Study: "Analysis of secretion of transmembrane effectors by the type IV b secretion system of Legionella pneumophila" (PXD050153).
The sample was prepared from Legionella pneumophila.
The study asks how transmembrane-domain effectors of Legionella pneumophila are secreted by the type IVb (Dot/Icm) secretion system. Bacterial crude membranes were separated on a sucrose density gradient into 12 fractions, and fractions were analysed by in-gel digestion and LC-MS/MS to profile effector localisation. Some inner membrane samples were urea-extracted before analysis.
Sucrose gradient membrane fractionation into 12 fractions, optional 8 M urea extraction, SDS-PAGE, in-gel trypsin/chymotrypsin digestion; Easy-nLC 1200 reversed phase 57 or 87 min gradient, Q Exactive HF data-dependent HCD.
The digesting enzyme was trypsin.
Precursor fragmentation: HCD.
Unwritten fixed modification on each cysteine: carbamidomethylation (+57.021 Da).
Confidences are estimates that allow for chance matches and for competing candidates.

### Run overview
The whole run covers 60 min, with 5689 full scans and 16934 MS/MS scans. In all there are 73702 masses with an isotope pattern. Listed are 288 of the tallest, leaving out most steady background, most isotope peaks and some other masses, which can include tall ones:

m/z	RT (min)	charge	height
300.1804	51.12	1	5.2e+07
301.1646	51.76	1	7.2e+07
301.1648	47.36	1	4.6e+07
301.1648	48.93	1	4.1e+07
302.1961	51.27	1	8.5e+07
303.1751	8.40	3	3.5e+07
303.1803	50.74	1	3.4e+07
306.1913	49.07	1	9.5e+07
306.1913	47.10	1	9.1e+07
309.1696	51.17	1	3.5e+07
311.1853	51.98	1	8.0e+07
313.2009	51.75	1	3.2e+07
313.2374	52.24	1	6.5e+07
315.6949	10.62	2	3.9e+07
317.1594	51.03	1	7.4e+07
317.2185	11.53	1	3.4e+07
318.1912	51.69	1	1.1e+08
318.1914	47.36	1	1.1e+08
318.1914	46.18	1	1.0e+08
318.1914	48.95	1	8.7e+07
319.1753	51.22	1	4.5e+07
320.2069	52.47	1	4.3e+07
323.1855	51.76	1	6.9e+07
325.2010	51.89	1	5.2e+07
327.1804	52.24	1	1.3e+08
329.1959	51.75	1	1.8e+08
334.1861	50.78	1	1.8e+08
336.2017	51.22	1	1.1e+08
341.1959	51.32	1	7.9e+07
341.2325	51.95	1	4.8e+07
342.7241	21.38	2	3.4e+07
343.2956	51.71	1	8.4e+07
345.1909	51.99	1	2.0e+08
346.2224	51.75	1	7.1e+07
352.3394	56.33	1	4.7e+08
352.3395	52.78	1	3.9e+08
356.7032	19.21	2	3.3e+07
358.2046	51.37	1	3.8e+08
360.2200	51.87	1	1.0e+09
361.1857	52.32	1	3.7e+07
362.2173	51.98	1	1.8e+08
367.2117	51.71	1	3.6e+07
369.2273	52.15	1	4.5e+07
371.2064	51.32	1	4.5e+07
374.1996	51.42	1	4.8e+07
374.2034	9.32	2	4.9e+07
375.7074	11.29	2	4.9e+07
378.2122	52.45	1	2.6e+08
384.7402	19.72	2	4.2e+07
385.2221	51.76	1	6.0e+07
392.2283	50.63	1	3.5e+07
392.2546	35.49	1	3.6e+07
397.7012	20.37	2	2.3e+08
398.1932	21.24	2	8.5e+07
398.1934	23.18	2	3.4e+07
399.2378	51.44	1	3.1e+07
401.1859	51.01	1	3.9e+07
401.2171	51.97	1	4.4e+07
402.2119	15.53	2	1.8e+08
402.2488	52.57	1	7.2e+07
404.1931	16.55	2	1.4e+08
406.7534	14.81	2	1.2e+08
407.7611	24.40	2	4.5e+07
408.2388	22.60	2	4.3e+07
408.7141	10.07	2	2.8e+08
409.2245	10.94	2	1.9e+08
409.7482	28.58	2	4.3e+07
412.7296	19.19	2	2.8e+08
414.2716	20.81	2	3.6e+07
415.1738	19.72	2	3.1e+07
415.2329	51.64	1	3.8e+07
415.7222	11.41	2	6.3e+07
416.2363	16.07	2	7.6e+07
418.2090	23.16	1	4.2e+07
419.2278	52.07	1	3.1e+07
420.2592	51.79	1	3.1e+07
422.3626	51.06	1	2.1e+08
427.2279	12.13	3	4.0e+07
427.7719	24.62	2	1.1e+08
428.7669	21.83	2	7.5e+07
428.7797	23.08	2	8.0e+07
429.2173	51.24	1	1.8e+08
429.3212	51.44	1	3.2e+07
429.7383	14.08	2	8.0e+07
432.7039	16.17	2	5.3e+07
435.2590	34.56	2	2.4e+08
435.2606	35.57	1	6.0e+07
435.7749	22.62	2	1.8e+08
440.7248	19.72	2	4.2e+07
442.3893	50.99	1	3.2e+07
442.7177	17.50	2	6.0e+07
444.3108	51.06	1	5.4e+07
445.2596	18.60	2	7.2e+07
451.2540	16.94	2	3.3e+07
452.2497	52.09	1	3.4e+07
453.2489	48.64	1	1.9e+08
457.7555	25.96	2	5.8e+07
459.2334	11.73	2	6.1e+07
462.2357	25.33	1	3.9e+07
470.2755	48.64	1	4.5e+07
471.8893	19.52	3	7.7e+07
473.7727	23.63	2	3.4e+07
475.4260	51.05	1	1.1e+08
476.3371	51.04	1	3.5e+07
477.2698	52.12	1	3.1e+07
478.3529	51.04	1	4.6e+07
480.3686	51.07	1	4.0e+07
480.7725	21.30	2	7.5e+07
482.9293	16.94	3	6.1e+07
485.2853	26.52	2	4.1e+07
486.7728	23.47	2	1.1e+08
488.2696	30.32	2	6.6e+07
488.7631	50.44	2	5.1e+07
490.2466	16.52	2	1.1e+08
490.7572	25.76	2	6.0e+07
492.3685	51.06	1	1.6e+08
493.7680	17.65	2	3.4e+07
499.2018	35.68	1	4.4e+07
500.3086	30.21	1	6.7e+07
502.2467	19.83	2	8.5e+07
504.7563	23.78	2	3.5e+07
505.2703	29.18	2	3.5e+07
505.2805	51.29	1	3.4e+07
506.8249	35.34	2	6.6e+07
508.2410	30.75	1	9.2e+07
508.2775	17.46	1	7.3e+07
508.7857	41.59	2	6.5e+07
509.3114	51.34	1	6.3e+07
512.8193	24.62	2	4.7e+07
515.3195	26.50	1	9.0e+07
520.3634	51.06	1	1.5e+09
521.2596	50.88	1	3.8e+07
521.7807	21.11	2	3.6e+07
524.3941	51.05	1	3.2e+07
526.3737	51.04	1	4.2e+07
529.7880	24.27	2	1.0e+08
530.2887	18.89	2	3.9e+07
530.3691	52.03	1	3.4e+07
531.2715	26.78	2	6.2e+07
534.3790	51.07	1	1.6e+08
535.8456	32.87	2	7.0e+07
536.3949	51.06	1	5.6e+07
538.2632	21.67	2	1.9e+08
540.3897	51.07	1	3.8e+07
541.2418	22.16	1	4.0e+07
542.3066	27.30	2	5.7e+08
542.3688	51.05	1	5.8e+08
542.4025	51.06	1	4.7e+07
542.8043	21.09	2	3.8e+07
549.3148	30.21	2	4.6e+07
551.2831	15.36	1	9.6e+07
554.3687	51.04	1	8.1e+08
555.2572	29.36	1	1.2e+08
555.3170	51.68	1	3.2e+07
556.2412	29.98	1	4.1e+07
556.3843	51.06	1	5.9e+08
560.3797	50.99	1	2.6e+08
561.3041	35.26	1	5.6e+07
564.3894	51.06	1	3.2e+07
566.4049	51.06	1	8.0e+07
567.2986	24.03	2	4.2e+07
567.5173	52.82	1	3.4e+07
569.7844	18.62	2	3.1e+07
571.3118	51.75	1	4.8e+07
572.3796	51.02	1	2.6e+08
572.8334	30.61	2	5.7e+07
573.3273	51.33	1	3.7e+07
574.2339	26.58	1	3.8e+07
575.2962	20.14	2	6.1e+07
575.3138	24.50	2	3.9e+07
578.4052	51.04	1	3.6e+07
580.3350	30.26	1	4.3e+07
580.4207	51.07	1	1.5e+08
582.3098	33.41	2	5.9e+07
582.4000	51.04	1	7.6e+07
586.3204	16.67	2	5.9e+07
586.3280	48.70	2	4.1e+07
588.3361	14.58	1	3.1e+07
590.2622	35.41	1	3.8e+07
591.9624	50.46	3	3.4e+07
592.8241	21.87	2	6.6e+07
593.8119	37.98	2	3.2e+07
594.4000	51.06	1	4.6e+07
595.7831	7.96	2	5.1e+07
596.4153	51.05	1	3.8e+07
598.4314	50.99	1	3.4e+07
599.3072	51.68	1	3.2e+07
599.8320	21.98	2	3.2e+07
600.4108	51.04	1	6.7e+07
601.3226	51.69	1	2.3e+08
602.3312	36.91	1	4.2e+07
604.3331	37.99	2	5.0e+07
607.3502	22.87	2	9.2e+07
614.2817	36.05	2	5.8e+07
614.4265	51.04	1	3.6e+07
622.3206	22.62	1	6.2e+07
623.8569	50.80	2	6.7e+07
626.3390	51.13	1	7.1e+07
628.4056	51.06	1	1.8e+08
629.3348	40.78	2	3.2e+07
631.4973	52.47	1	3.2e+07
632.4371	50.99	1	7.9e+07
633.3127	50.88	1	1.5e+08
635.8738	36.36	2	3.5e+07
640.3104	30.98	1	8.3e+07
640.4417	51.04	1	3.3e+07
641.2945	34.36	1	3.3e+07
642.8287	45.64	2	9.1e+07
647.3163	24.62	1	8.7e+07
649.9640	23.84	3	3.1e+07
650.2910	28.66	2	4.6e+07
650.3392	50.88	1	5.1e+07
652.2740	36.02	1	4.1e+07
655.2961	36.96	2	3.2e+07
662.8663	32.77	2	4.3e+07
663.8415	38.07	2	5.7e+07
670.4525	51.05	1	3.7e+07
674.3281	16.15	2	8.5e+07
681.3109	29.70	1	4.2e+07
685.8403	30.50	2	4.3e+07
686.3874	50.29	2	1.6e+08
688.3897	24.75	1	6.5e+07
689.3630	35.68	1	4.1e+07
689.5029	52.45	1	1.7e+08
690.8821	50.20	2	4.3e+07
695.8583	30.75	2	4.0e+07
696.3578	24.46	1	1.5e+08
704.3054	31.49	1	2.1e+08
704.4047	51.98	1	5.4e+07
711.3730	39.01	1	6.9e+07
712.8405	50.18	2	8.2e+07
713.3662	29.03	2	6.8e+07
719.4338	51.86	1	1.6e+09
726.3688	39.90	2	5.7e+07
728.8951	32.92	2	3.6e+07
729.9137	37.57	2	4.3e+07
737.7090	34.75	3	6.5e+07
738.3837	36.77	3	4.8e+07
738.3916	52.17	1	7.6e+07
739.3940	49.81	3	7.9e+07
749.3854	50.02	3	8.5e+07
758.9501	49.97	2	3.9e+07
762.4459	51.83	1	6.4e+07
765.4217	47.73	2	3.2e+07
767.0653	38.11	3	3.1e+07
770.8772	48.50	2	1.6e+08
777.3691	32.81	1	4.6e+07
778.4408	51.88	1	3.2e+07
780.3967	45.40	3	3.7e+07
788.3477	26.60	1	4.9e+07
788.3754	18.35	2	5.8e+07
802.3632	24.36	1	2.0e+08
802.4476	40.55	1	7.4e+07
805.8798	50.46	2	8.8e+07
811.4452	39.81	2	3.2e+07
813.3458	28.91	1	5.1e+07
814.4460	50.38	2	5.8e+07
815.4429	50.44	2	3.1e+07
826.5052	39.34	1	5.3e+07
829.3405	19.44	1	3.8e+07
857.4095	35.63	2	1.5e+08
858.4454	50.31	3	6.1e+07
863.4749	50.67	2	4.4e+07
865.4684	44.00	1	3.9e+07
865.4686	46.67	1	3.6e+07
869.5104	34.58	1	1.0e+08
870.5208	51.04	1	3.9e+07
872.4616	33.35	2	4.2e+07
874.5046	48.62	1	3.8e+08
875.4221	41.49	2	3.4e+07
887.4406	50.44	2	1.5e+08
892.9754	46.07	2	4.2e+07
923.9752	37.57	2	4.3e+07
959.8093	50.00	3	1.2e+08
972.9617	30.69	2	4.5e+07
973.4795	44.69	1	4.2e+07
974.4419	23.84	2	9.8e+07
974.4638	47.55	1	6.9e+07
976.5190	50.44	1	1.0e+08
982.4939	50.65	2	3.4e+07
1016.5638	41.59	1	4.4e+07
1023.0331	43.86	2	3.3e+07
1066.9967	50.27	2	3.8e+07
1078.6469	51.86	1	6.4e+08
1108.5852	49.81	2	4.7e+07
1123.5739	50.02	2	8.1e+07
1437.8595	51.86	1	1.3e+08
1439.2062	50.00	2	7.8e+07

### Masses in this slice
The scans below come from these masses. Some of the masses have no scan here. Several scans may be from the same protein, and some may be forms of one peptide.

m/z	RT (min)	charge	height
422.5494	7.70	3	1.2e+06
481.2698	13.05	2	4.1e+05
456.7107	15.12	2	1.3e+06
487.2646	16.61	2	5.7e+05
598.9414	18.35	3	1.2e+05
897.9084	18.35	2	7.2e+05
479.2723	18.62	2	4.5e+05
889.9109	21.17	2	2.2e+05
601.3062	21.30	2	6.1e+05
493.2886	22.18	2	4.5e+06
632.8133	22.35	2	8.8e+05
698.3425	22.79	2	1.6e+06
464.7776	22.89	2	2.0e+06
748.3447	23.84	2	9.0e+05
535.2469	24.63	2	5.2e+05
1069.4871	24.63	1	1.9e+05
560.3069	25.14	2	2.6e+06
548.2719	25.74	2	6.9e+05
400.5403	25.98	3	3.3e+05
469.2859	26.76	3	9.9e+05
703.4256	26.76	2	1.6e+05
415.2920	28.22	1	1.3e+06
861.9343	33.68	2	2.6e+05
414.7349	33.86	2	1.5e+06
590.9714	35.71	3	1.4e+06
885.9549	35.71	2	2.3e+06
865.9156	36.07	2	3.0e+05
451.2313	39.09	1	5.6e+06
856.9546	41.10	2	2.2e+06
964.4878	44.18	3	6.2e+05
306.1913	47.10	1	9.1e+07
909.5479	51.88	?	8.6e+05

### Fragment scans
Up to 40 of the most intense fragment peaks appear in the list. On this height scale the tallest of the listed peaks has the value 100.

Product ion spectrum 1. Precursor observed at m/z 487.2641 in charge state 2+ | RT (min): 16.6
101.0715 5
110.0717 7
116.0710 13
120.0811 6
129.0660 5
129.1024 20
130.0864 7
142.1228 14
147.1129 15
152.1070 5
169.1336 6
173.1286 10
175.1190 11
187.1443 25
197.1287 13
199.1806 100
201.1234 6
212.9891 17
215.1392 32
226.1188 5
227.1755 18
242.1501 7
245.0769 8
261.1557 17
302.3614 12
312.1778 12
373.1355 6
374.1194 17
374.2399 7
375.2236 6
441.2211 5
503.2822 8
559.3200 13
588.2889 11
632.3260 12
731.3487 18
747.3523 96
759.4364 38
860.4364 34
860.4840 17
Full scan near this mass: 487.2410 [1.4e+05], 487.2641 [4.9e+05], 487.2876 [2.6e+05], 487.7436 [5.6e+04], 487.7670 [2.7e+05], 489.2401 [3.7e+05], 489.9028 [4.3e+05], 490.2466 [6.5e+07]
Top hit: IIDEQ(+0.98)LNK
Match probability: 95%
Source protein: DotC (dotC, A0A128XJK1)
Fragment annotation: 147.1129 y_1 +K | 261.1557 y_2 +N | 374.2399 y_3 +L | 503.2822 y_4 +Q(+0.98) | 632.3260 y_5 +E | 747.3523 y_6 +D | 860.4364 y_7 +I | 227.1755 b_2 +II | 129.1024 y_1-18 | 130.0864 y_1-17 | 199.1806 a_2 | 245.0769 internal-DE | 374.1194 internal-DEQ(+0.98)

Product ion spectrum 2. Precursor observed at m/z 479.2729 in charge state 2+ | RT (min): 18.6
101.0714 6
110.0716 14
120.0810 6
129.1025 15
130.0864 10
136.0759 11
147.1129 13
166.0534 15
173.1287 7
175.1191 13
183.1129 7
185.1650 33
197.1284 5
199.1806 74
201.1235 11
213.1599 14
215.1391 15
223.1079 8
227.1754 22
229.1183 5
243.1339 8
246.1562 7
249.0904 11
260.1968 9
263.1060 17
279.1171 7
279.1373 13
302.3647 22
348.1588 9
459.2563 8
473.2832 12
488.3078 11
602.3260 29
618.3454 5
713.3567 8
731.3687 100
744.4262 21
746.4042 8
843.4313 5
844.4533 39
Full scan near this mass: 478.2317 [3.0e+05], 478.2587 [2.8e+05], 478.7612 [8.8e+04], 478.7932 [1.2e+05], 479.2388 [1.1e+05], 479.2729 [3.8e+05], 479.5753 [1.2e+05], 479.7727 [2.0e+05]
Top hit: ILEENIAR
Match probability: 99%
Source protein: DotC (dotC, A0A128XJK1)
Fragment annotation: 175.1191 y_1 +R | 246.1562 y_2 +A | 473.2832 y_4 +NI | 602.3260 y_5 +E | 731.3687 y_6 +E | 844.4533 y_7 +L | 227.1754 b_2 +IL | 713.3567 y_6-18 | 199.1806 a_2 | 215.1391 internal-LE-28 | 243.1339 internal-LE

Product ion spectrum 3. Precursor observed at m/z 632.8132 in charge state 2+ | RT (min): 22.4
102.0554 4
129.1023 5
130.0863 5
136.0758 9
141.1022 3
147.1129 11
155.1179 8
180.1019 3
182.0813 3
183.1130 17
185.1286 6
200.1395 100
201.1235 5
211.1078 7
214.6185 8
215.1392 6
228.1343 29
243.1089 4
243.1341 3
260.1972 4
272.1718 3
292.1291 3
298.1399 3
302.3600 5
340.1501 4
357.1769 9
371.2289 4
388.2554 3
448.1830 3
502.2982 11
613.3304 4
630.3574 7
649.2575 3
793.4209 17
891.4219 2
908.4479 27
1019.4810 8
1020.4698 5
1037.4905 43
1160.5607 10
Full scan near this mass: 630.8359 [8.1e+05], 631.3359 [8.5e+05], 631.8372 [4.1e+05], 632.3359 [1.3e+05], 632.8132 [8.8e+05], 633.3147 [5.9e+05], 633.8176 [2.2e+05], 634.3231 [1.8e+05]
Top hit: NLEDYQNQLK
Match probability: 99%
Source protein: Mechanosensitive ion channel (JBK99_05950, A0A378KF10)
Fragment annotation: 147.1129 y_1 +K | 260.1972 y_2 +L | 388.2554 y_3 +Q | 502.2982 y_4 +N | 630.3574 y_5 +Q | 793.4209 y_6 +Y | 908.4479 y_7 +D | 1037.4905 y_8 +E | 228.1343 b_2 +NL | 357.1769 b_3 +E | 129.1023 y_1-18 | 130.0863 y_1-17 | 371.2289 y_3-17 | 613.3304 y_5-17 | 891.4219 y_7-17 | 1019.4810 y_8-18 | 1020.4698 y_8-17 | 211.1078 b_2-17 | 340.1501 b_3-17 | 200.1395 a_2 | 215.1392 internal-LE-28 | 243.1089 internal-QN | 243.1341 internal-LE | 292.1291 internal-YQ | 102.0554 imm E | 136.0758 imm Y

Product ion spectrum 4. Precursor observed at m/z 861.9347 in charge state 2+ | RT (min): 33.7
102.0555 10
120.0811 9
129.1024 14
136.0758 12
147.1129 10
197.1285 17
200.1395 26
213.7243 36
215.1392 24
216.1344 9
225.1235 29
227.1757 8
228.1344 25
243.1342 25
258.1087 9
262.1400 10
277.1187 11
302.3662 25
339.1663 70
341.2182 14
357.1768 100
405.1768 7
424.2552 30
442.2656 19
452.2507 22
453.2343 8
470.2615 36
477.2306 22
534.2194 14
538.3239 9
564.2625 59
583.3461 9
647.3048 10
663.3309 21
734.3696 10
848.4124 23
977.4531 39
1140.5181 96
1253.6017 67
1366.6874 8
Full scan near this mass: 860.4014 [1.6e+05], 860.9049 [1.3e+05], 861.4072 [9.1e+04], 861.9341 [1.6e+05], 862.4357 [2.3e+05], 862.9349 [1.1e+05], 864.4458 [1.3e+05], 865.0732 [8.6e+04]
Top hit: ELNILYENAVSSQDK
Match probability: 99%
Source protein: Mechanosensitive ion channel (JBK99_05950, A0A378KF10)
Fragment annotation: 147.1129 y_1 +K | 262.1400 y_2 +D | 477.2306 y_4 +SQ | 564.2625 y_5 +S | 663.3309 y_6 +V | 734.3696 y_7 +A | 848.4124 y_8 +N | 977.4531 y_9 +E | 1140.5181 y_10 +Y | 1253.6017 y_11 +L | 1366.6874 y_12 +I | 243.1342 b_2 +EL | 357.1768 b_3 +N | 470.2615 b_4 +I | 583.3461 b_5 +L | 129.1024 y_1-18 | 225.1235 b_2-18 | 339.1663 b_3-18 | 452.2507 b_4-18 | 453.2343 b_4-17 | 102.0555 a_1 | 215.1392 a_2 | 442.2656 a_4 | 200.1395 internal-LN-28 | 227.1757 internal-IL | 228.1344 internal-LN | 341.2182 internal-LNI | 136.0758 imm Y

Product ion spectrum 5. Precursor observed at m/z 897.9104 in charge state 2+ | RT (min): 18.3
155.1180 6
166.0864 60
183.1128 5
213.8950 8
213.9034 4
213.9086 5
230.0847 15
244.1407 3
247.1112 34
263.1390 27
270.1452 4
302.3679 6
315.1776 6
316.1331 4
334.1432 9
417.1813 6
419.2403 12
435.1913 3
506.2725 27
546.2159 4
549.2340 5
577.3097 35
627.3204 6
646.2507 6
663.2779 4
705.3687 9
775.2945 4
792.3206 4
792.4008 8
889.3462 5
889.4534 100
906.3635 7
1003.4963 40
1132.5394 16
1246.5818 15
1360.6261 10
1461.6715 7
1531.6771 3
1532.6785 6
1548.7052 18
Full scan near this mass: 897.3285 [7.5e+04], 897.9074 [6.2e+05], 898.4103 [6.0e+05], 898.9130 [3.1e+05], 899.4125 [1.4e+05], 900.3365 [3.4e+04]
Top hit: VM(+15.99)STNNENPSQASRPF
Match probability: 99%
Source protein: Nodulation protein E (JBJ86_11725, A0AAN2UYH0)
Fragment annotation: 166.0864 y_1 +F | 263.1390 y_2 +P | 419.2403 y_3 +R | 506.2725 y_4 +S | 577.3097 y_5 +A | 705.3687 y_6 +Q | 792.4008 y_7 +S | 889.4534 y_8 +P | 1003.4963 y_9 +N | 1132.5394 y_10 +E | 1246.5818 y_11 +N | 1360.6261 y_12 +N | 1461.6715 y_13 +T | 1548.7052 y_14 +S | 247.1112 b_2 +VM(+15.99) | 334.1432 b_3 +S | 435.1913 b_4 +T | 549.2340 b_5 +N | 663.2779 b_6 +N | 792.3206 b_7 +E | 906.3635 b_8 +N | 1532.6785 b_14 | 1531.6771 y_14-17 | 183.1128 b_2-64 | 270.1452 b_3-64 | 316.1331 b_3-18 | 417.1813 b_4-18 | 646.2507 b_6-17 | 775.2945 b_7-17 | 244.1407 internal-SR | 315.1776 internal-ASR | 627.3204 internal-PSQASR

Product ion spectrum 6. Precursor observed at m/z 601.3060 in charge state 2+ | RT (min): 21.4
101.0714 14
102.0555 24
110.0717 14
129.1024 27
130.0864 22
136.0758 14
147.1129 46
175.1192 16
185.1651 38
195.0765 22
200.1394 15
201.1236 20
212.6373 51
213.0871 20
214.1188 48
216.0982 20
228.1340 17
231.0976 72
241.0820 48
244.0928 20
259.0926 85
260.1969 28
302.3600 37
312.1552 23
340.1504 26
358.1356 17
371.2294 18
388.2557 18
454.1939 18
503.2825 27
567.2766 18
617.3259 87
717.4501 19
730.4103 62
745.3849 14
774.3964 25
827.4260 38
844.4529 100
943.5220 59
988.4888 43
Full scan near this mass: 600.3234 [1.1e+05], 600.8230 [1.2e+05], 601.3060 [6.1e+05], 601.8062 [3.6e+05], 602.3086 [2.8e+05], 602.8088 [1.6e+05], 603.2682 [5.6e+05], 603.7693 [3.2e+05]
Top hit: EEVNLNDQLK
Match probability: 99%
Source protein: Mechanosensitive ion channel (JBK99_05950, A0A378KF10)
Fragment annotation: 147.1129 y_1 +K | 260.1969 y_2 +L | 388.2557 y_3 +Q | 503.2825 y_4 +D | 617.3259 y_5 +N | 730.4103 y_6 +L | 844.4529 y_7 +N | 943.5220 y_8 +V | 259.0926 b_2 +EE | 129.1024 y_1-18 | 130.0864 y_1-17 | 371.2294 y_3-17 | 827.4260 y_7-17 | 241.0820 b_2-18 | 340.1504 b_3-18 | 454.1939 b_4-18 | 567.2766 b_5-18 | 102.0555 a_1 | 231.0976 a_2 | 200.1394 internal-NL-28 | 214.1188 internal-VN | 216.0982 internal-DQ-28 | 228.1340 internal-NL | 244.0928 internal-DQ | 358.1356 internal-NDQ | 101.0714 imm Q

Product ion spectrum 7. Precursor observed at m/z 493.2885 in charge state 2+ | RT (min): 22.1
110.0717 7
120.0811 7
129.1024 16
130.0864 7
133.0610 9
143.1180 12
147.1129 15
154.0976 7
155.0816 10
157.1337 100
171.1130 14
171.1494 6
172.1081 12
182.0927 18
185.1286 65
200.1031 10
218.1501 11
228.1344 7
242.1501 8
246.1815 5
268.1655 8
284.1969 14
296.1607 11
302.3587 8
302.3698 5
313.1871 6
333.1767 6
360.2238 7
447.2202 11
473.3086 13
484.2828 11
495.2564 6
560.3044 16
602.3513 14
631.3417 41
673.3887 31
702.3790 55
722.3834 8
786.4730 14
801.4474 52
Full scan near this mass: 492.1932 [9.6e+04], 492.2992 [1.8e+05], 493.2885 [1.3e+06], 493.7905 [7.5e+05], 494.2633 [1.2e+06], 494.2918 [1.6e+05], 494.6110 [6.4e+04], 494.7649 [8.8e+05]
Top hit: AIVAALNDAK
Match probability: 99%
Source protein: Nodulation protein E (JBJ86_11725, A0AAN2UYH0)
Fragment annotation: 147.1129 y_1 +K | 218.1501 y_2 +A | 333.1767 y_3 +D | 447.2202 y_4 +N | 560.3044 y_5 +L | 631.3417 y_6 +A | 702.3790 y_7 +A | 801.4474 y_8 +V | 185.1286 b_2 +AI | 284.1969 b_3 +V | 129.1024 y_1-18 | 130.0864 y_1-17 | 157.1337 a_2 | 484.2828 precursor-18^2+ | 143.1180 internal-VA-28 | 171.1130 internal-VA | 228.1344 internal-LN | 242.1501 internal-VAA

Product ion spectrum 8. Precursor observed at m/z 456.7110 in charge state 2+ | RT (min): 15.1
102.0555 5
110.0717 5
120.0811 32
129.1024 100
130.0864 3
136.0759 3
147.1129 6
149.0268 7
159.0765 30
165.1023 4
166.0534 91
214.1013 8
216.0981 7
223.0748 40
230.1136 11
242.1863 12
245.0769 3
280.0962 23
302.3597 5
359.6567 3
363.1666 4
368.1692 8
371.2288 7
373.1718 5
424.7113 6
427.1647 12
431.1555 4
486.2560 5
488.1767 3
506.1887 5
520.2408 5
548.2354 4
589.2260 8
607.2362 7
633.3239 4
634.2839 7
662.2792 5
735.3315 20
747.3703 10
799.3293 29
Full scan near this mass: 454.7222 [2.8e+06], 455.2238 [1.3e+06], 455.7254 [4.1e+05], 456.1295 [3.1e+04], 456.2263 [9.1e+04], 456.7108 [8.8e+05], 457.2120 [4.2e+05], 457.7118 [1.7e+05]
Top hit: IKEDFGGM(+15.99)
Match probability: 99%
Source protein: DotC (dotC, A0A128XJK1)
Fragment annotation: 166.0534 y_1 +M(+15.99) | 223.0748 y_2 +G | 280.0962 y_3 +G | 427.1647 y_4 +F | 799.3293 y_7 +KED | 242.1863 b_2 +IK | 371.2288 b_3 +E | 486.2560 b_4 +D | 633.3239 b_5 +F | 747.3703 b_7 +GG | 159.0765 y_2-64 | 216.0981 y_3-64 | 363.1666 y_4-64 | 607.2362 y_6-64 | 735.3315 y_7-64 | 424.7113 precursor-64^2+ | 245.0769 internal-ED | 373.1718 internal-KED | 520.2408 internal-KEDF | 102.0555 imm E | 120.0811 imm F

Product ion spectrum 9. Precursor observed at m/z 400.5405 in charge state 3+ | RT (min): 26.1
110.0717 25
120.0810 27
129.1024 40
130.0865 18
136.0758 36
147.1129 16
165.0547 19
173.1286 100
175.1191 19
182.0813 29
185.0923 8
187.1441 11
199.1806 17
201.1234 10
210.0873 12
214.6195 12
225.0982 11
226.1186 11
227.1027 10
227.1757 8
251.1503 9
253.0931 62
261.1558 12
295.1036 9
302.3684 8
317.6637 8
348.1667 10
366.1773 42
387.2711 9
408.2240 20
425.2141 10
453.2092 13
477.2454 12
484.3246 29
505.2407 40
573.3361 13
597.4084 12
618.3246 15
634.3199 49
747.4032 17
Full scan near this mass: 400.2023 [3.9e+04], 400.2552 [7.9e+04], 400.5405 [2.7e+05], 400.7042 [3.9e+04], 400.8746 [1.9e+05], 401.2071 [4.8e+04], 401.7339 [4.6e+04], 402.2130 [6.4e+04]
Top hit: SLDHLPEFNK
Match probability: 99%
Source protein: Nodulation protein E (JBJ86_11725, A0AAN2UYH0)
Fragment annotation: 147.1129 y_1 +K | 261.1558 y_2 +N | 408.2240 y_3 +F | 634.3199 y_5 +PE | 317.6637 y_5^2+ | 747.4032 y_6 +L | 201.1234 b_2 +SL | 453.2092 b_4 +DH | 129.1024 y_1-18 | 130.0865 y_1-17 | 173.1286 a_2 | 425.2141 a_4 | 366.1773 internal-LDH | 477.2454 internal-HLPE | 110.0717 imm H | 120.0810 imm F

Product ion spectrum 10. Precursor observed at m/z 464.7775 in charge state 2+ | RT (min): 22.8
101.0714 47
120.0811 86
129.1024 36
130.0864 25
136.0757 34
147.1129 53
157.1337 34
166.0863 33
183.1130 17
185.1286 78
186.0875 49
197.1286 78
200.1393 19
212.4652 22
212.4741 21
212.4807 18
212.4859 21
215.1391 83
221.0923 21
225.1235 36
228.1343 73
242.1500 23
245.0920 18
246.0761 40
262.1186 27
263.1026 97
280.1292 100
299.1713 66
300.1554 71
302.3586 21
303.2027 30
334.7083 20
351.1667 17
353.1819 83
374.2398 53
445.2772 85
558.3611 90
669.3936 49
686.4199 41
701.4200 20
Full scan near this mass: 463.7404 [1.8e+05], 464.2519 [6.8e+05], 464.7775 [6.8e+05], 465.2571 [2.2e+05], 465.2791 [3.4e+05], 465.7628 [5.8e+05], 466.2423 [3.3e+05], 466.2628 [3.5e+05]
Top hit: ALGELAGGLK
Match probability: 90%
Fragment annotation: 147.1129 y_1 +K | 374.2398 y_4 +GGL | 445.2772 y_5 +A | 558.3611 y_6 +L | 185.1286 b_2 +AL | 242.1500 b_3 +G | 129.1024 y_1-18 | 130.0864 y_1-17 | 669.3936 y_7-18 | 353.1819 b_4-18 | 157.1337 a_2 | 186.0875 internal-AGG | 228.1343 internal-GGL | 299.1713 internal-LAGG | 300.1554 internal-LGE

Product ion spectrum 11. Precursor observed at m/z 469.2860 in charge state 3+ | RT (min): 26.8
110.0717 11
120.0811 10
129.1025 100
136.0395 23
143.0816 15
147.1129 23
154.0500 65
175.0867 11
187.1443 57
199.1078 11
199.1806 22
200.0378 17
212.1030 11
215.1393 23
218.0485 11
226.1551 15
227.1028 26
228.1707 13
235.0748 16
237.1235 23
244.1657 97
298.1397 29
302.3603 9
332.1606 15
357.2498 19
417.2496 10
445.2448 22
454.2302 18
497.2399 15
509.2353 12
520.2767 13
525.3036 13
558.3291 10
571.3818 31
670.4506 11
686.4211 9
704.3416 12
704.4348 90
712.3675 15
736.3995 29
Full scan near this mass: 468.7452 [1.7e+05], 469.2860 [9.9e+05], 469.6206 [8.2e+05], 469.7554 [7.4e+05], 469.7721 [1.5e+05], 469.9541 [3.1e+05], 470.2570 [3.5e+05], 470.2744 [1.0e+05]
Top hit: VKPEAPNVTLLPK
Match probability: 99%
Source protein: DotC (dotC, A0A128XJK1)
Fragment annotation: 147.1129 y_1 +K | 244.1657 y_2 +P | 357.2498 y_3 +L | 571.3818 y_5 +TL | 670.4506 y_6 +V | 228.1707 b_2 +VK | 525.3036 b_5 +PEA | 736.3995 b_7 +PN | 129.1025 y_1-18 | 226.1551 y_2-18 | 298.1397 internal-PEA | 509.2353 internal-PEAPN

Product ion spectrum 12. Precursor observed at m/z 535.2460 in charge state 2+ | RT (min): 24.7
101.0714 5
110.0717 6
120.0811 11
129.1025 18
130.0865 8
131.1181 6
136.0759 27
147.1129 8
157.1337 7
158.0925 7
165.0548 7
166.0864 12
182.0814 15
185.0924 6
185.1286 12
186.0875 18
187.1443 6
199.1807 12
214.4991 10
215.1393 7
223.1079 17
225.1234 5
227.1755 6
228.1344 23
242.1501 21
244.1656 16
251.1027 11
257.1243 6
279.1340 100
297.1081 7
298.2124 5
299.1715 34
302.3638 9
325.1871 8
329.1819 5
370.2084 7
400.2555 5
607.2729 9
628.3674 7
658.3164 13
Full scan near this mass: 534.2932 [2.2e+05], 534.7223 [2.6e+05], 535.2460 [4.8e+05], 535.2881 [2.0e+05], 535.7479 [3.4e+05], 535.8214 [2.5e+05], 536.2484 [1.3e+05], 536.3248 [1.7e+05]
Top hit: IQSYDPSPY
Match probability: 99%
Source protein: Nodulation protein E (JBJ86_11725, A0AAN2UYH0)
Fragment annotation: 182.0814 y_1 +Y | 279.1340 y_2 +P | 242.1501 b_2 +IQ | 329.1819 b_3 +S | 607.2729 b_5 +YD | 225.1234 b_2-17 | 101.0714 imm Q | 136.0759 imm Y

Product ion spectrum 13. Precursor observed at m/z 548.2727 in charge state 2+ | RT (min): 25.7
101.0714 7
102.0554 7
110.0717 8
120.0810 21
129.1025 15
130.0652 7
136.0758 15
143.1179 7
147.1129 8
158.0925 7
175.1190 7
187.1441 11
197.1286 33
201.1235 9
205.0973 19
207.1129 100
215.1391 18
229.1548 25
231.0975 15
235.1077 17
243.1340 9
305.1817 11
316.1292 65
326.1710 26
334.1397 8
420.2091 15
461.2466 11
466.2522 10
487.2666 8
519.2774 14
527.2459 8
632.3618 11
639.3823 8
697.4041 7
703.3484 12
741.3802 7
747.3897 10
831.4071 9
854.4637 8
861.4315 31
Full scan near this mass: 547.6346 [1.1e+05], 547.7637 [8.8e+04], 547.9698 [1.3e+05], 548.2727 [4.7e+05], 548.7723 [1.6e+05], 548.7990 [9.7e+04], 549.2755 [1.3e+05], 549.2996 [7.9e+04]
Top hit: SFNDLVDASK
Match probability: 99%
Source protein: UPF0761 membrane protein lpg0643 (lpg0643, Q5ZXT8)
Fragment annotation: 147.1129 y_1 +K | 305.1817 y_3 +AS | 420.2091 y_4 +D | 519.2774 y_5 +V | 632.3618 y_6 +L | 747.3897 y_7 +D | 861.4315 y_8 +N | 235.1077 b_2 +SF | 129.1025 y_1-18 | 207.1129 a_2 | 120.0810 imm F

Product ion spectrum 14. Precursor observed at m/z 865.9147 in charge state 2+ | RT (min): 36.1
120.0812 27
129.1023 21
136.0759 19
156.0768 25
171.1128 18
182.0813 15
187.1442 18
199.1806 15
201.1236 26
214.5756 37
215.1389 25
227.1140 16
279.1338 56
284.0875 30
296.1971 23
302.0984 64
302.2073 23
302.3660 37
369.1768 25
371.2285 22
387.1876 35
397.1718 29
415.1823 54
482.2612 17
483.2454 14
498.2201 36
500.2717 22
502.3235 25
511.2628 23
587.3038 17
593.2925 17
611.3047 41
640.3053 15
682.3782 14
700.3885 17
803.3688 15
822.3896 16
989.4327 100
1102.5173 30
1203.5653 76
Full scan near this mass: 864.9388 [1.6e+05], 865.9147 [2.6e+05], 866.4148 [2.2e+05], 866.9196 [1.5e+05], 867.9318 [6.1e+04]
Top hit: EGDLITIGEYEGQVAH
Match probability: 99%
Source protein: Mechanosensitive ion channel (JBK99_05950, A0A378KF10)
Fragment annotation: 156.0768 y_1 +H | 227.1140 y_2 +A | 511.2628 y_5 +GQV | 640.3053 y_6 +E | 803.3688 y_7 +Y | 989.4327 y_9 +GE | 1102.5173 y_10 +I | 1203.5653 y_11 +T | 302.0984 b_3 +EGD | 415.1823 b_4 +L | 284.0875 b_3-18 | 397.1718 b_4-18 | 611.3047 b_6-18 | 387.1876 a_4 | 171.1128 internal-IG | 187.1442 internal-IT-28 | 215.1389 internal-IT | 136.0759 imm Y

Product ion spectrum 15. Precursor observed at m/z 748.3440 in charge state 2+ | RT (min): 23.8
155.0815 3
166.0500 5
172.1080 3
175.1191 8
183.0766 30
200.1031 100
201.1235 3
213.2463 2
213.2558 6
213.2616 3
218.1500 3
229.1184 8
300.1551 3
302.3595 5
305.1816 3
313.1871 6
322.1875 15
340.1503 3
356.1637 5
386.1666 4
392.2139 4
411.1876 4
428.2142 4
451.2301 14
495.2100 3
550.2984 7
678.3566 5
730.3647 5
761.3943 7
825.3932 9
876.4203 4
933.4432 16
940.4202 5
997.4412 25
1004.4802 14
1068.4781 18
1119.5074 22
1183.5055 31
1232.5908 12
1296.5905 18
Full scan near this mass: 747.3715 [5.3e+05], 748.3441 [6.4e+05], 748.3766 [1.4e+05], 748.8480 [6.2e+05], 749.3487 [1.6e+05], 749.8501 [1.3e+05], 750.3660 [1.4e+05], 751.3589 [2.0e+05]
Top hit: AQIDAGDM(+15.99)QVEFR
Match probability: 99%
Source protein: Large ribosomal subunit protein uL3 (rplC, Q5ZYP3)
Fragment annotation: 175.1191 y_1 +R | 322.1875 y_2 +F | 451.2301 y_3 +E | 550.2984 y_4 +V | 678.3566 y_5 +Q | 825.3932 y_6 +M(+15.99) | 940.4202 y_7 +D | 997.4412 y_8 +G | 1068.4781 y_9 +A | 1183.5055 y_10 +D | 1296.5905 y_11 +I | 200.1031 b_2 +AQ | 313.1871 b_3 +I | 428.2142 b_4 +D | 761.3943 y_6-64 | 876.4203 y_7-64 | 933.4432 y_8-64 | 1004.4802 y_9-64 | 1119.5074 y_10-64 | 1232.5908 y_11-64 | 183.0766 b_2-17 | 411.1876 b_4-17 | 172.1080 a_2 | 201.1235 internal-ID-28 | 229.1184 internal-ID | 300.1551 internal-IDA

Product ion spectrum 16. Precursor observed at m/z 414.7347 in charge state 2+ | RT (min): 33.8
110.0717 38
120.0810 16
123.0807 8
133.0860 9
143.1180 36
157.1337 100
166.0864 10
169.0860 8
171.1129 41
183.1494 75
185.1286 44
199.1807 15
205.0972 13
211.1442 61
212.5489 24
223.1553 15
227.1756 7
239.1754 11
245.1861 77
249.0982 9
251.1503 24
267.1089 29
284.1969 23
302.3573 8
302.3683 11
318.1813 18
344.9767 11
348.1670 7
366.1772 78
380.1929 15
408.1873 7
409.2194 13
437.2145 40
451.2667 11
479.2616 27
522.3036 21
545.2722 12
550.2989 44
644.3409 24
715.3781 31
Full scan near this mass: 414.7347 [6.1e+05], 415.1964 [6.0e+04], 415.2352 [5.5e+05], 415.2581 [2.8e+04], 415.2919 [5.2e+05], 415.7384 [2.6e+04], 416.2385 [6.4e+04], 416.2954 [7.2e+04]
Top hit: LAVEHIF
Match probability: 98%
Source protein: Large ribosomal subunit protein uL23 (rplW, Q5ZYP1)
Fragment annotation: 166.0864 y_1 +F | 545.2722 y_4 +EHI | 644.3409 y_5 +V | 715.3781 y_6 +A | 185.1286 b_2 +LA | 284.1969 b_3 +V | 550.2989 b_5 +EH | 157.1337 a_2 | 522.3036 a_5 | 348.1670 internal-VEH-18 | 366.1772 internal-VEH | 380.1929 internal-EHI | 437.2145 internal-AVEH | 479.2616 internal-VEHI | 110.0717 imm H | 120.0810 imm F

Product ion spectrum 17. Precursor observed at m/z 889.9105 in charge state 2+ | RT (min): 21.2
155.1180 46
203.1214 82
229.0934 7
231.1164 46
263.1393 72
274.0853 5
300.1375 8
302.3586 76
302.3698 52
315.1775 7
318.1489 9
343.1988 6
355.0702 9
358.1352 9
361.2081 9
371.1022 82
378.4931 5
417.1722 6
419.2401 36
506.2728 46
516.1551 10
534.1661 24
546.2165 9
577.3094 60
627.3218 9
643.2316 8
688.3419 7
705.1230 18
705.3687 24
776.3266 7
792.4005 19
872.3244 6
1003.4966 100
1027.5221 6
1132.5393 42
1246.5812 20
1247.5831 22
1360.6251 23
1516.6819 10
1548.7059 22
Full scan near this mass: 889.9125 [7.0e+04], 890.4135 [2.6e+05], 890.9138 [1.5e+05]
Against scan 5, this peptide measures about 16.00 Da lighter. Shared peaks include that scan's y_5, y_6, y_7, y_9, y_10, y_11, y_12 and y_14. Moved by the same mass: that scan's b_2 to 231.1164, b_3 to 318.1489, b_7 to 776.3266, b_14 to 1516.6819.
Top hit: VMSTNNENPSQASRPF
Match probability: 99%
Source protein: Nodulation protein E (JBJ86_11725, A0AAN2UYH0)
Fragment annotation: 263.1393 y_2 +PF | 419.2401 y_3 +R | 506.2728 y_4 +S | 577.3094 y_5 +A | 705.3687 y_6 +Q | 792.4005 y_7 +S | 1003.4966 y_9 +NP | 1132.5393 y_10 +E | 1246.5812 y_11 +N | 1360.6251 y_12 +N | 1548.7059 y_14 +ST | 231.1164 b_2 +VM | 318.1489 b_3 +S | 776.3266 b_7 | 1516.6819 b_14 | 688.3419 y_6-17 | 300.1375 b_3-18 | 203.1214 a_2 | 229.0934 internal-NN | 315.1775 internal-ASR | 358.1352 internal-NNE | 417.1722 internal-STNN | 627.3218 internal-PSQASR | 1247.5831 y_11 M+1

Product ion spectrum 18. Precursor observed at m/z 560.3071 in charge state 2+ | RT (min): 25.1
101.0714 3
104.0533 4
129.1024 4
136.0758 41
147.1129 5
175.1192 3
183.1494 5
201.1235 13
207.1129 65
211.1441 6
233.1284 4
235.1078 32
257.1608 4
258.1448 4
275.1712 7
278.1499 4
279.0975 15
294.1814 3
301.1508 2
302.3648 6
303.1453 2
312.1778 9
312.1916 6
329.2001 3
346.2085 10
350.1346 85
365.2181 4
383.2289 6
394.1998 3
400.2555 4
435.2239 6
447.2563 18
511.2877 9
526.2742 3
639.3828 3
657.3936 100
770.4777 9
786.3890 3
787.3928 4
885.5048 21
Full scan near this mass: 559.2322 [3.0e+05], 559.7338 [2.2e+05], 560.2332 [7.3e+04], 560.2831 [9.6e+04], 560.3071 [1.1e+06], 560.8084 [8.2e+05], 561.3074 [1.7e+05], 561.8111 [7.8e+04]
Top hit: AYDIPITAQK
Match probability: 99%
Source protein: Nodulation protein E (JBJ86_11725, A0AAN2UYH0)
Fragment annotation: 147.1129 y_1 +K | 275.1712 y_2 +Q | 346.2085 y_3 +A | 447.2563 y_4 +T | 657.3936 y_6 +PI | 329.2001 y_6^2+ | 770.4777 y_7 +I | 885.5048 y_8 +D | 235.1078 b_2 +AY | 350.1346 b_3 +D | 129.1024 y_1-18 | 257.1608 y_2-18 | 258.1448 y_2-17 | 639.3828 y_6-18 | 207.1129 a_2 | 183.1494 internal-IP-28 | 211.1441 internal-IP | 279.0975 internal-YD | 294.1814 internal-PIT-18 | 301.1508 internal-TAQ | 312.1916 internal-PIT | 383.2289 internal-PITA | 511.2877 internal-PITAQ | 101.0714 imm Q | 136.0758 imm Y

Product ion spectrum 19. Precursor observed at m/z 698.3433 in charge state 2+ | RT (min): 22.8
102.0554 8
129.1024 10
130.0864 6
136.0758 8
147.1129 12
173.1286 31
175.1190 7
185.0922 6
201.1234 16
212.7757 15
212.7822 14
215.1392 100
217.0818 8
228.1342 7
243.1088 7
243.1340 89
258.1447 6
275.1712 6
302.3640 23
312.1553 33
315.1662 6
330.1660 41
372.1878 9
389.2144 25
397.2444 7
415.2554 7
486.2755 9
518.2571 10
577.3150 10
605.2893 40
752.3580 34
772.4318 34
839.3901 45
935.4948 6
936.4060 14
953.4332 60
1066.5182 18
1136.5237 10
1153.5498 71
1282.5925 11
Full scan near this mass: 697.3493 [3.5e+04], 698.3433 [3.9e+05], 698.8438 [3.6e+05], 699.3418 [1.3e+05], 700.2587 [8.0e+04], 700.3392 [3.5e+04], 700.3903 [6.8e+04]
Top hit: IESLNSFSENQK
Match probability: 99%
Source protein: Mechanosensitive ion channel (JBK99_05950, A0A378KF10)
Fragment annotation: 147.1129 y_1 +K | 275.1712 y_2 +Q | 389.2144 y_3 +N | 518.2571 y_4 +E | 605.2893 y_5 +S | 752.3580 y_6 +F | 839.3901 y_7 +S | 953.4332 y_8 +N | 1066.5182 y_9 +L | 1153.5498 y_10 +S | 1282.5925 y_11 +E | 243.1340 b_2 +IE | 330.1660 b_3 +S | 129.1024 y_1-18 | 130.0864 y_1-17 | 258.1447 y_2-17 | 372.1878 y_3-17 | 936.4060 y_8-17 | 1136.5237 y_10-17 | 312.1553 b_3-18 | 215.1392 a_2 | 173.1286 internal-SL-28 | 201.1234 internal-SL | 217.0818 internal-ES | 228.1342 internal-LN | 243.1088 internal-NQ | 315.1662 internal-SLN | 102.0554 imm E

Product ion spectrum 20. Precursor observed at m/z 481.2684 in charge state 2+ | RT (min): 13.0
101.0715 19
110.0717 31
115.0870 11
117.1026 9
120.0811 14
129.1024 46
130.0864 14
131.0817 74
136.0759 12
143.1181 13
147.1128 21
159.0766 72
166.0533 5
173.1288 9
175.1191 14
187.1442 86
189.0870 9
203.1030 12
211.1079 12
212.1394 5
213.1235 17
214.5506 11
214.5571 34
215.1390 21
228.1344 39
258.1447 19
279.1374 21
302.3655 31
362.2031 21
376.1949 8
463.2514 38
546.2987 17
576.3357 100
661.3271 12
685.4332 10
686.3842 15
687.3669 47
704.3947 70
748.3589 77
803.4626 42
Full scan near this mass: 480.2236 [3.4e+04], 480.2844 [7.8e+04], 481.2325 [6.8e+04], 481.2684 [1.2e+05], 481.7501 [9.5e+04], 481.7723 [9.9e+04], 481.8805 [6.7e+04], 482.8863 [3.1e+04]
Top hit: SAVQLTGGTK
Match probability: 99%
Source protein: Large ribosomal subunit protein uL3 (rplC, Q5ZYP3)
Fragment annotation: 147.1128 y_1 +K | 362.2031 y_4 +GGT | 463.2514 y_5 +T | 576.3357 y_6 +L | 704.3947 y_7 +Q | 803.4626 y_8 +V | 159.0766 b_2 +SA | 258.1447 b_3 +V | 129.1024 y_1-18 | 130.0864 y_1-17 | 686.3842 y_7-18 | 687.3669 y_7-17 | 131.0817 a_2 | 187.1442 internal-LT-28 | 215.1390 internal-LT | 228.1344 internal-VQ | 101.0715 imm Q

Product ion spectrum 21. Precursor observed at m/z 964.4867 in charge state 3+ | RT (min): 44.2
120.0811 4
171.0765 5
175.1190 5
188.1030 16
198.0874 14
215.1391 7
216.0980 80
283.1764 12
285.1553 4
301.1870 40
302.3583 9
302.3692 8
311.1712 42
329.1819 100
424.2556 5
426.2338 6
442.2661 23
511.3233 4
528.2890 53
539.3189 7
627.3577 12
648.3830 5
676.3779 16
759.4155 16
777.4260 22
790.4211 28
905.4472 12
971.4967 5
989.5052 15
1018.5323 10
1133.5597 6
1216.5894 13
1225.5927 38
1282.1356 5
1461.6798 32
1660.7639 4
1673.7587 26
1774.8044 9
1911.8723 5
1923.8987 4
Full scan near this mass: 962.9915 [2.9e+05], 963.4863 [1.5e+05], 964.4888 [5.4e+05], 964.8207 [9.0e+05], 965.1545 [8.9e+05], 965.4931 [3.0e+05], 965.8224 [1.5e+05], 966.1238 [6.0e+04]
Top hit: NTLLPTINLHTPDPACDLDYVPNAAR
Match probability: 99%
Source protein: Nodulation protein E (JBJ86_11725, A0AAN2UYH0)
Fragment annotation: 175.1190 y_1 +R | 528.2890 y_5 | 627.3577 y_6 +V | 790.4211 y_7 +Y | 905.4472 y_8 +D | 1018.5323 y_9 +L | 1133.5597 y_10 +D | 1461.6798 y_13 +PAC | 1673.7587 y_15 +PD | 1774.8044 y_16 +T | 1911.8723 y_17 +H | 1225.5927 y_22^2+ | 1282.1356 y_23^2+ +L | 216.0980 b_2 +NT | 329.1819 b_3 +L | 442.2661 b_4 +L | 539.3189 b_5 +P | 1216.5894 y_22-18^2+ | 198.0874 b_2-18 | 311.1712 b_3-18 | 424.2556 b_4-18 | 188.1030 a_2 | 301.1870 a_3 | 511.3233 a_5 | 215.1391 internal-TL | 426.2338 internal-PTIN | 676.3779 internal-PTINLH

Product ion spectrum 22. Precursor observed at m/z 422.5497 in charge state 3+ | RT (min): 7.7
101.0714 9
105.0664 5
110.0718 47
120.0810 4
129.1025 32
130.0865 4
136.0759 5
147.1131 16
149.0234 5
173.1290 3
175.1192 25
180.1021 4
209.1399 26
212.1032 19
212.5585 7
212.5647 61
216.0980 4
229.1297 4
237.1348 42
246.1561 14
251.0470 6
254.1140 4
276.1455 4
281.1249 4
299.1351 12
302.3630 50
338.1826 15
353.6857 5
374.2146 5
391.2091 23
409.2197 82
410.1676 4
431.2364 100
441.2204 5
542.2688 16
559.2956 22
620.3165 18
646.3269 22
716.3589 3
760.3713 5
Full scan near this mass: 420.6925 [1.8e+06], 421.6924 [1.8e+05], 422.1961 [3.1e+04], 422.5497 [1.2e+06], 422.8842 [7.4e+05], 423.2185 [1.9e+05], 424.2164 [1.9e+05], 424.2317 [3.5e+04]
Top hit: HVTAPNSQGQAR
Match probability: 99%
Source protein: Nodulation protein E (JBJ86_11725, A0AAN2UYH0)
Fragment annotation: 175.1192 y_1 +R | 246.1561 y_2 +A | 374.2146 y_3 +Q | 431.2364 y_4 +G | 559.2956 y_5 +Q | 646.3269 y_6 +S | 760.3713 y_7 +N | 237.1348 b_2 +HV | 338.1826 b_3 +T | 409.2197 b_4 +A | 620.3165 b_6 +PN | 229.1297 y_2-17 | 542.2688 y_5-17 | 391.2091 b_4-18 | 209.1399 a_2 | 212.1032 internal-PN | 216.0980 internal-SQ | 281.1249 internal-PNS-18 | 299.1351 internal-PNS | 101.0714 imm Q | 110.0718 imm H

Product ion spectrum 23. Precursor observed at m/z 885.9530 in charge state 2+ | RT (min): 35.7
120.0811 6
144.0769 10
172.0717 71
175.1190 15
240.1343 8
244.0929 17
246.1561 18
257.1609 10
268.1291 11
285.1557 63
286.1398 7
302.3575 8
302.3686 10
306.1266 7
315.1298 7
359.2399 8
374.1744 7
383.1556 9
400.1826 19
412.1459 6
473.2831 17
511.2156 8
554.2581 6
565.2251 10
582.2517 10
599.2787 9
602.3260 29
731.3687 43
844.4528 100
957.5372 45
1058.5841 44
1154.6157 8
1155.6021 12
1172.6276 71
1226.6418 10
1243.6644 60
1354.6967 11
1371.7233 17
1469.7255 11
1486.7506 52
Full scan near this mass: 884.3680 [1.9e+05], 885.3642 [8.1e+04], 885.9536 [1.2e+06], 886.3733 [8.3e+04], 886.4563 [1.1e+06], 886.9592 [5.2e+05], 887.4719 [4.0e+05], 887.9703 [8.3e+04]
Relative to scan 2, this peptide measures about 813.36 Da heavier. The peaks in common include scan 2's y_1, y_2, y_4, y_5, y_6 and y_7.
Top hit: NGIDQANTILEENIAR
Match probability: 99%
Source protein: DotC (dotC, A0A128XJK1)
Fragment annotation: 175.1190 y_1 +R | 246.1561 y_2 +A | 359.2399 y_3 +I | 473.2831 y_4 +N | 602.3260 y_5 +E | 731.3687 y_6 +E | 844.4528 y_7 +L | 957.5372 y_8 +I | 1058.5841 y_9 +T | 1172.6276 y_10 +N | 1243.6644 y_11 +A | 1371.7233 y_12 +Q | 1486.7506 y_13 +D | 172.0717 b_2 +NG | 285.1557 b_3 +I | 400.1826 b_4 +D | 599.2787 b_6 +QA | 1154.6157 y_10-18 | 1155.6021 y_10-17 | 1226.6418 y_11-17 | 1354.6967 y_12-17 | 1469.7255 y_13-17 | 268.1291 b_3-17 | 383.1556 b_4-17 | 511.2156 b_5-17 | 582.2517 b_6-17 | 144.0769 a_2 | 257.1609 a_3 | 244.0929 internal-DQ | 286.1398 internal-GID | 315.1298 internal-DQA

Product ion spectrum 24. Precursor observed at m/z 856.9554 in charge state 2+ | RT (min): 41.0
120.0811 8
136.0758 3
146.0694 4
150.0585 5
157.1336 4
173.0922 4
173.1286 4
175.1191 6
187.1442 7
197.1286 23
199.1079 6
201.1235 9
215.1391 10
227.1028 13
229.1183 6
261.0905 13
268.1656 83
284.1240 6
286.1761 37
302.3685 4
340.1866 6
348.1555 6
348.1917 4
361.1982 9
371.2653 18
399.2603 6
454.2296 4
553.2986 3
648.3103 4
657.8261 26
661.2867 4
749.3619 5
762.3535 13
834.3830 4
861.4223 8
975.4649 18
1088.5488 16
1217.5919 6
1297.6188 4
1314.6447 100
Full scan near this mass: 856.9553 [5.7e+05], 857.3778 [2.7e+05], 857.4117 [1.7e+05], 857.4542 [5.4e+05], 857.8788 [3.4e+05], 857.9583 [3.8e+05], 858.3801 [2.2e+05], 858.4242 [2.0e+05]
Top hit: ITALPELNVNSAEWR
Match probability: 99%
Source protein: DotC (dotC, A0A128XJK1)
Fragment annotation: 175.1191 y_1 +R | 361.1982 y_2 +W | 648.3103 y_5 +SAE | 762.3535 y_6 +N | 861.4223 y_7 +V | 975.4649 y_8 +N | 1088.5488 y_9 +L | 1217.5919 y_10 +E | 1314.6447 y_11 +P | 657.8261 y_11^2+ | 215.1391 b_2 +IT | 286.1761 b_3 +A | 399.2603 b_4 +L | 1297.6188 y_11-17 | 197.1286 b_2-18 | 268.1656 b_3-18 | 187.1442 a_2 | 371.2653 a_4 | 173.0922 internal-TA | 199.1079 internal-PE-28 | 227.1028 internal-PE | 340.1866 internal-LPE | 454.2296 internal-PELN | 553.2986 internal-PELNV

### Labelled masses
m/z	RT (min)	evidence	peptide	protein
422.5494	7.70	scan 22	HVTAPNSQGQAR	Nodulation protein E (A0AAN2UYH0)
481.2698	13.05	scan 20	SAVQLTGGTK	rplC
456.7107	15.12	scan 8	IKEDFGGM(+15.99)	dotC
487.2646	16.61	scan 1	IIDEQ(+0.98)LNK	dotC
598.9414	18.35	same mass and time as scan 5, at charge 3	VM(+15.99)STNNENPSQASRPF	Nodulation protein E (A0AAN2UYH0)
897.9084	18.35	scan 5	VM(+15.99)STNNENPSQASRPF	Nodulation protein E (A0AAN2UYH0)
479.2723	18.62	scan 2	ILEENIAR	dotC
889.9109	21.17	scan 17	VMSTNNENPSQASRPF	Nodulation protein E (A0AAN2UYH0)
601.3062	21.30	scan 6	EEVNLNDQLK	Mechanosensitive ion channel (A0A378KF10)
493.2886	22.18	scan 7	AIVAALNDAK	Nodulation protein E (A0AAN2UYH0)
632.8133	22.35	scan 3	NLEDYQNQLK	Mechanosensitive ion channel (A0A378KF10)
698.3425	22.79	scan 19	IESLNSFSENQK	Mechanosensitive ion channel (A0A378KF10)
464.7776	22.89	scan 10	ALGELAGGLK	-
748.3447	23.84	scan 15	AQIDAGDM(+15.99)QVEFR	rplC
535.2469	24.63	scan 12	IQSYDPSPY	Nodulation protein E (A0AAN2UYH0)
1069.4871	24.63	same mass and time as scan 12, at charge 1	IQSYDPSPY	Nodulation protein E (A0AAN2UYH0)
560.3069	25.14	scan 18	AYDIPITAQK	Nodulation protein E (A0AAN2UYH0)
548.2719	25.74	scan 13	SFNDLVDASK	lpg0643
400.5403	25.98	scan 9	SLDHLPEFNK	Nodulation protein E (A0AAN2UYH0)
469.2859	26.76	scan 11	VKPEAPNVTLLPK	dotC
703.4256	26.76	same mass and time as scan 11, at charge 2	VKPEAPNVTLLPK	dotC
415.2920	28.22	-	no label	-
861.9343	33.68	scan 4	ELNILYENAVSSQDK	Mechanosensitive ion channel (A0A378KF10)
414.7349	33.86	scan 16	LAVEHIF	rplW
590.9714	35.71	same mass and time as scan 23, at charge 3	NGIDQANTILEENIAR	dotC
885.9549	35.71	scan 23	NGIDQANTILEENIAR	dotC
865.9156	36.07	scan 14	EGDLITIGEYEGQVAH	Mechanosensitive ion channel (A0A378KF10)
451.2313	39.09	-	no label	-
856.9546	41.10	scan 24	ITALPELNVNSAEWR	dotC
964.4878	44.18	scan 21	NTLLPTINLHTPDPACDLDYVPNAAR	Nodulation protein E (A0AAN2UYH0)
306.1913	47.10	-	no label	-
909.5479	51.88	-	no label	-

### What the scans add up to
- Scans 1, 2, 8, 11, 23 and 24: 6 peptides of DotC (dotC, A0A128XJK1). These scans cover residues 78-85, 156-168, 186-209 and 249-263 of its 303 residues.
- Scans 3, 4, 6, 14 and 19: 5 peptides of Mechanosensitive ion channel (JBK99_05950, A0A378KF10). These scans cover residues 96-107, 109-118, 200-214, 338-347 and 819-834 of its 983 residues.
- Scans 5, 7, 9, 12, 17, 18, 21 and 22: 7 peptides of Nodulation protein E (JBJ86_11725, A0AAN2UYH0). These scans cover residues 37-45, 57-66, 205-220, 266-287, 322-331 and 356-381 of its 409 residues.
- Scans 15 and 20: 2 peptides of Large ribosomal subunit protein uL3 (rplC, Q5ZYP3). These scans cover residues 47-56 and 72-84 of its 216 residues.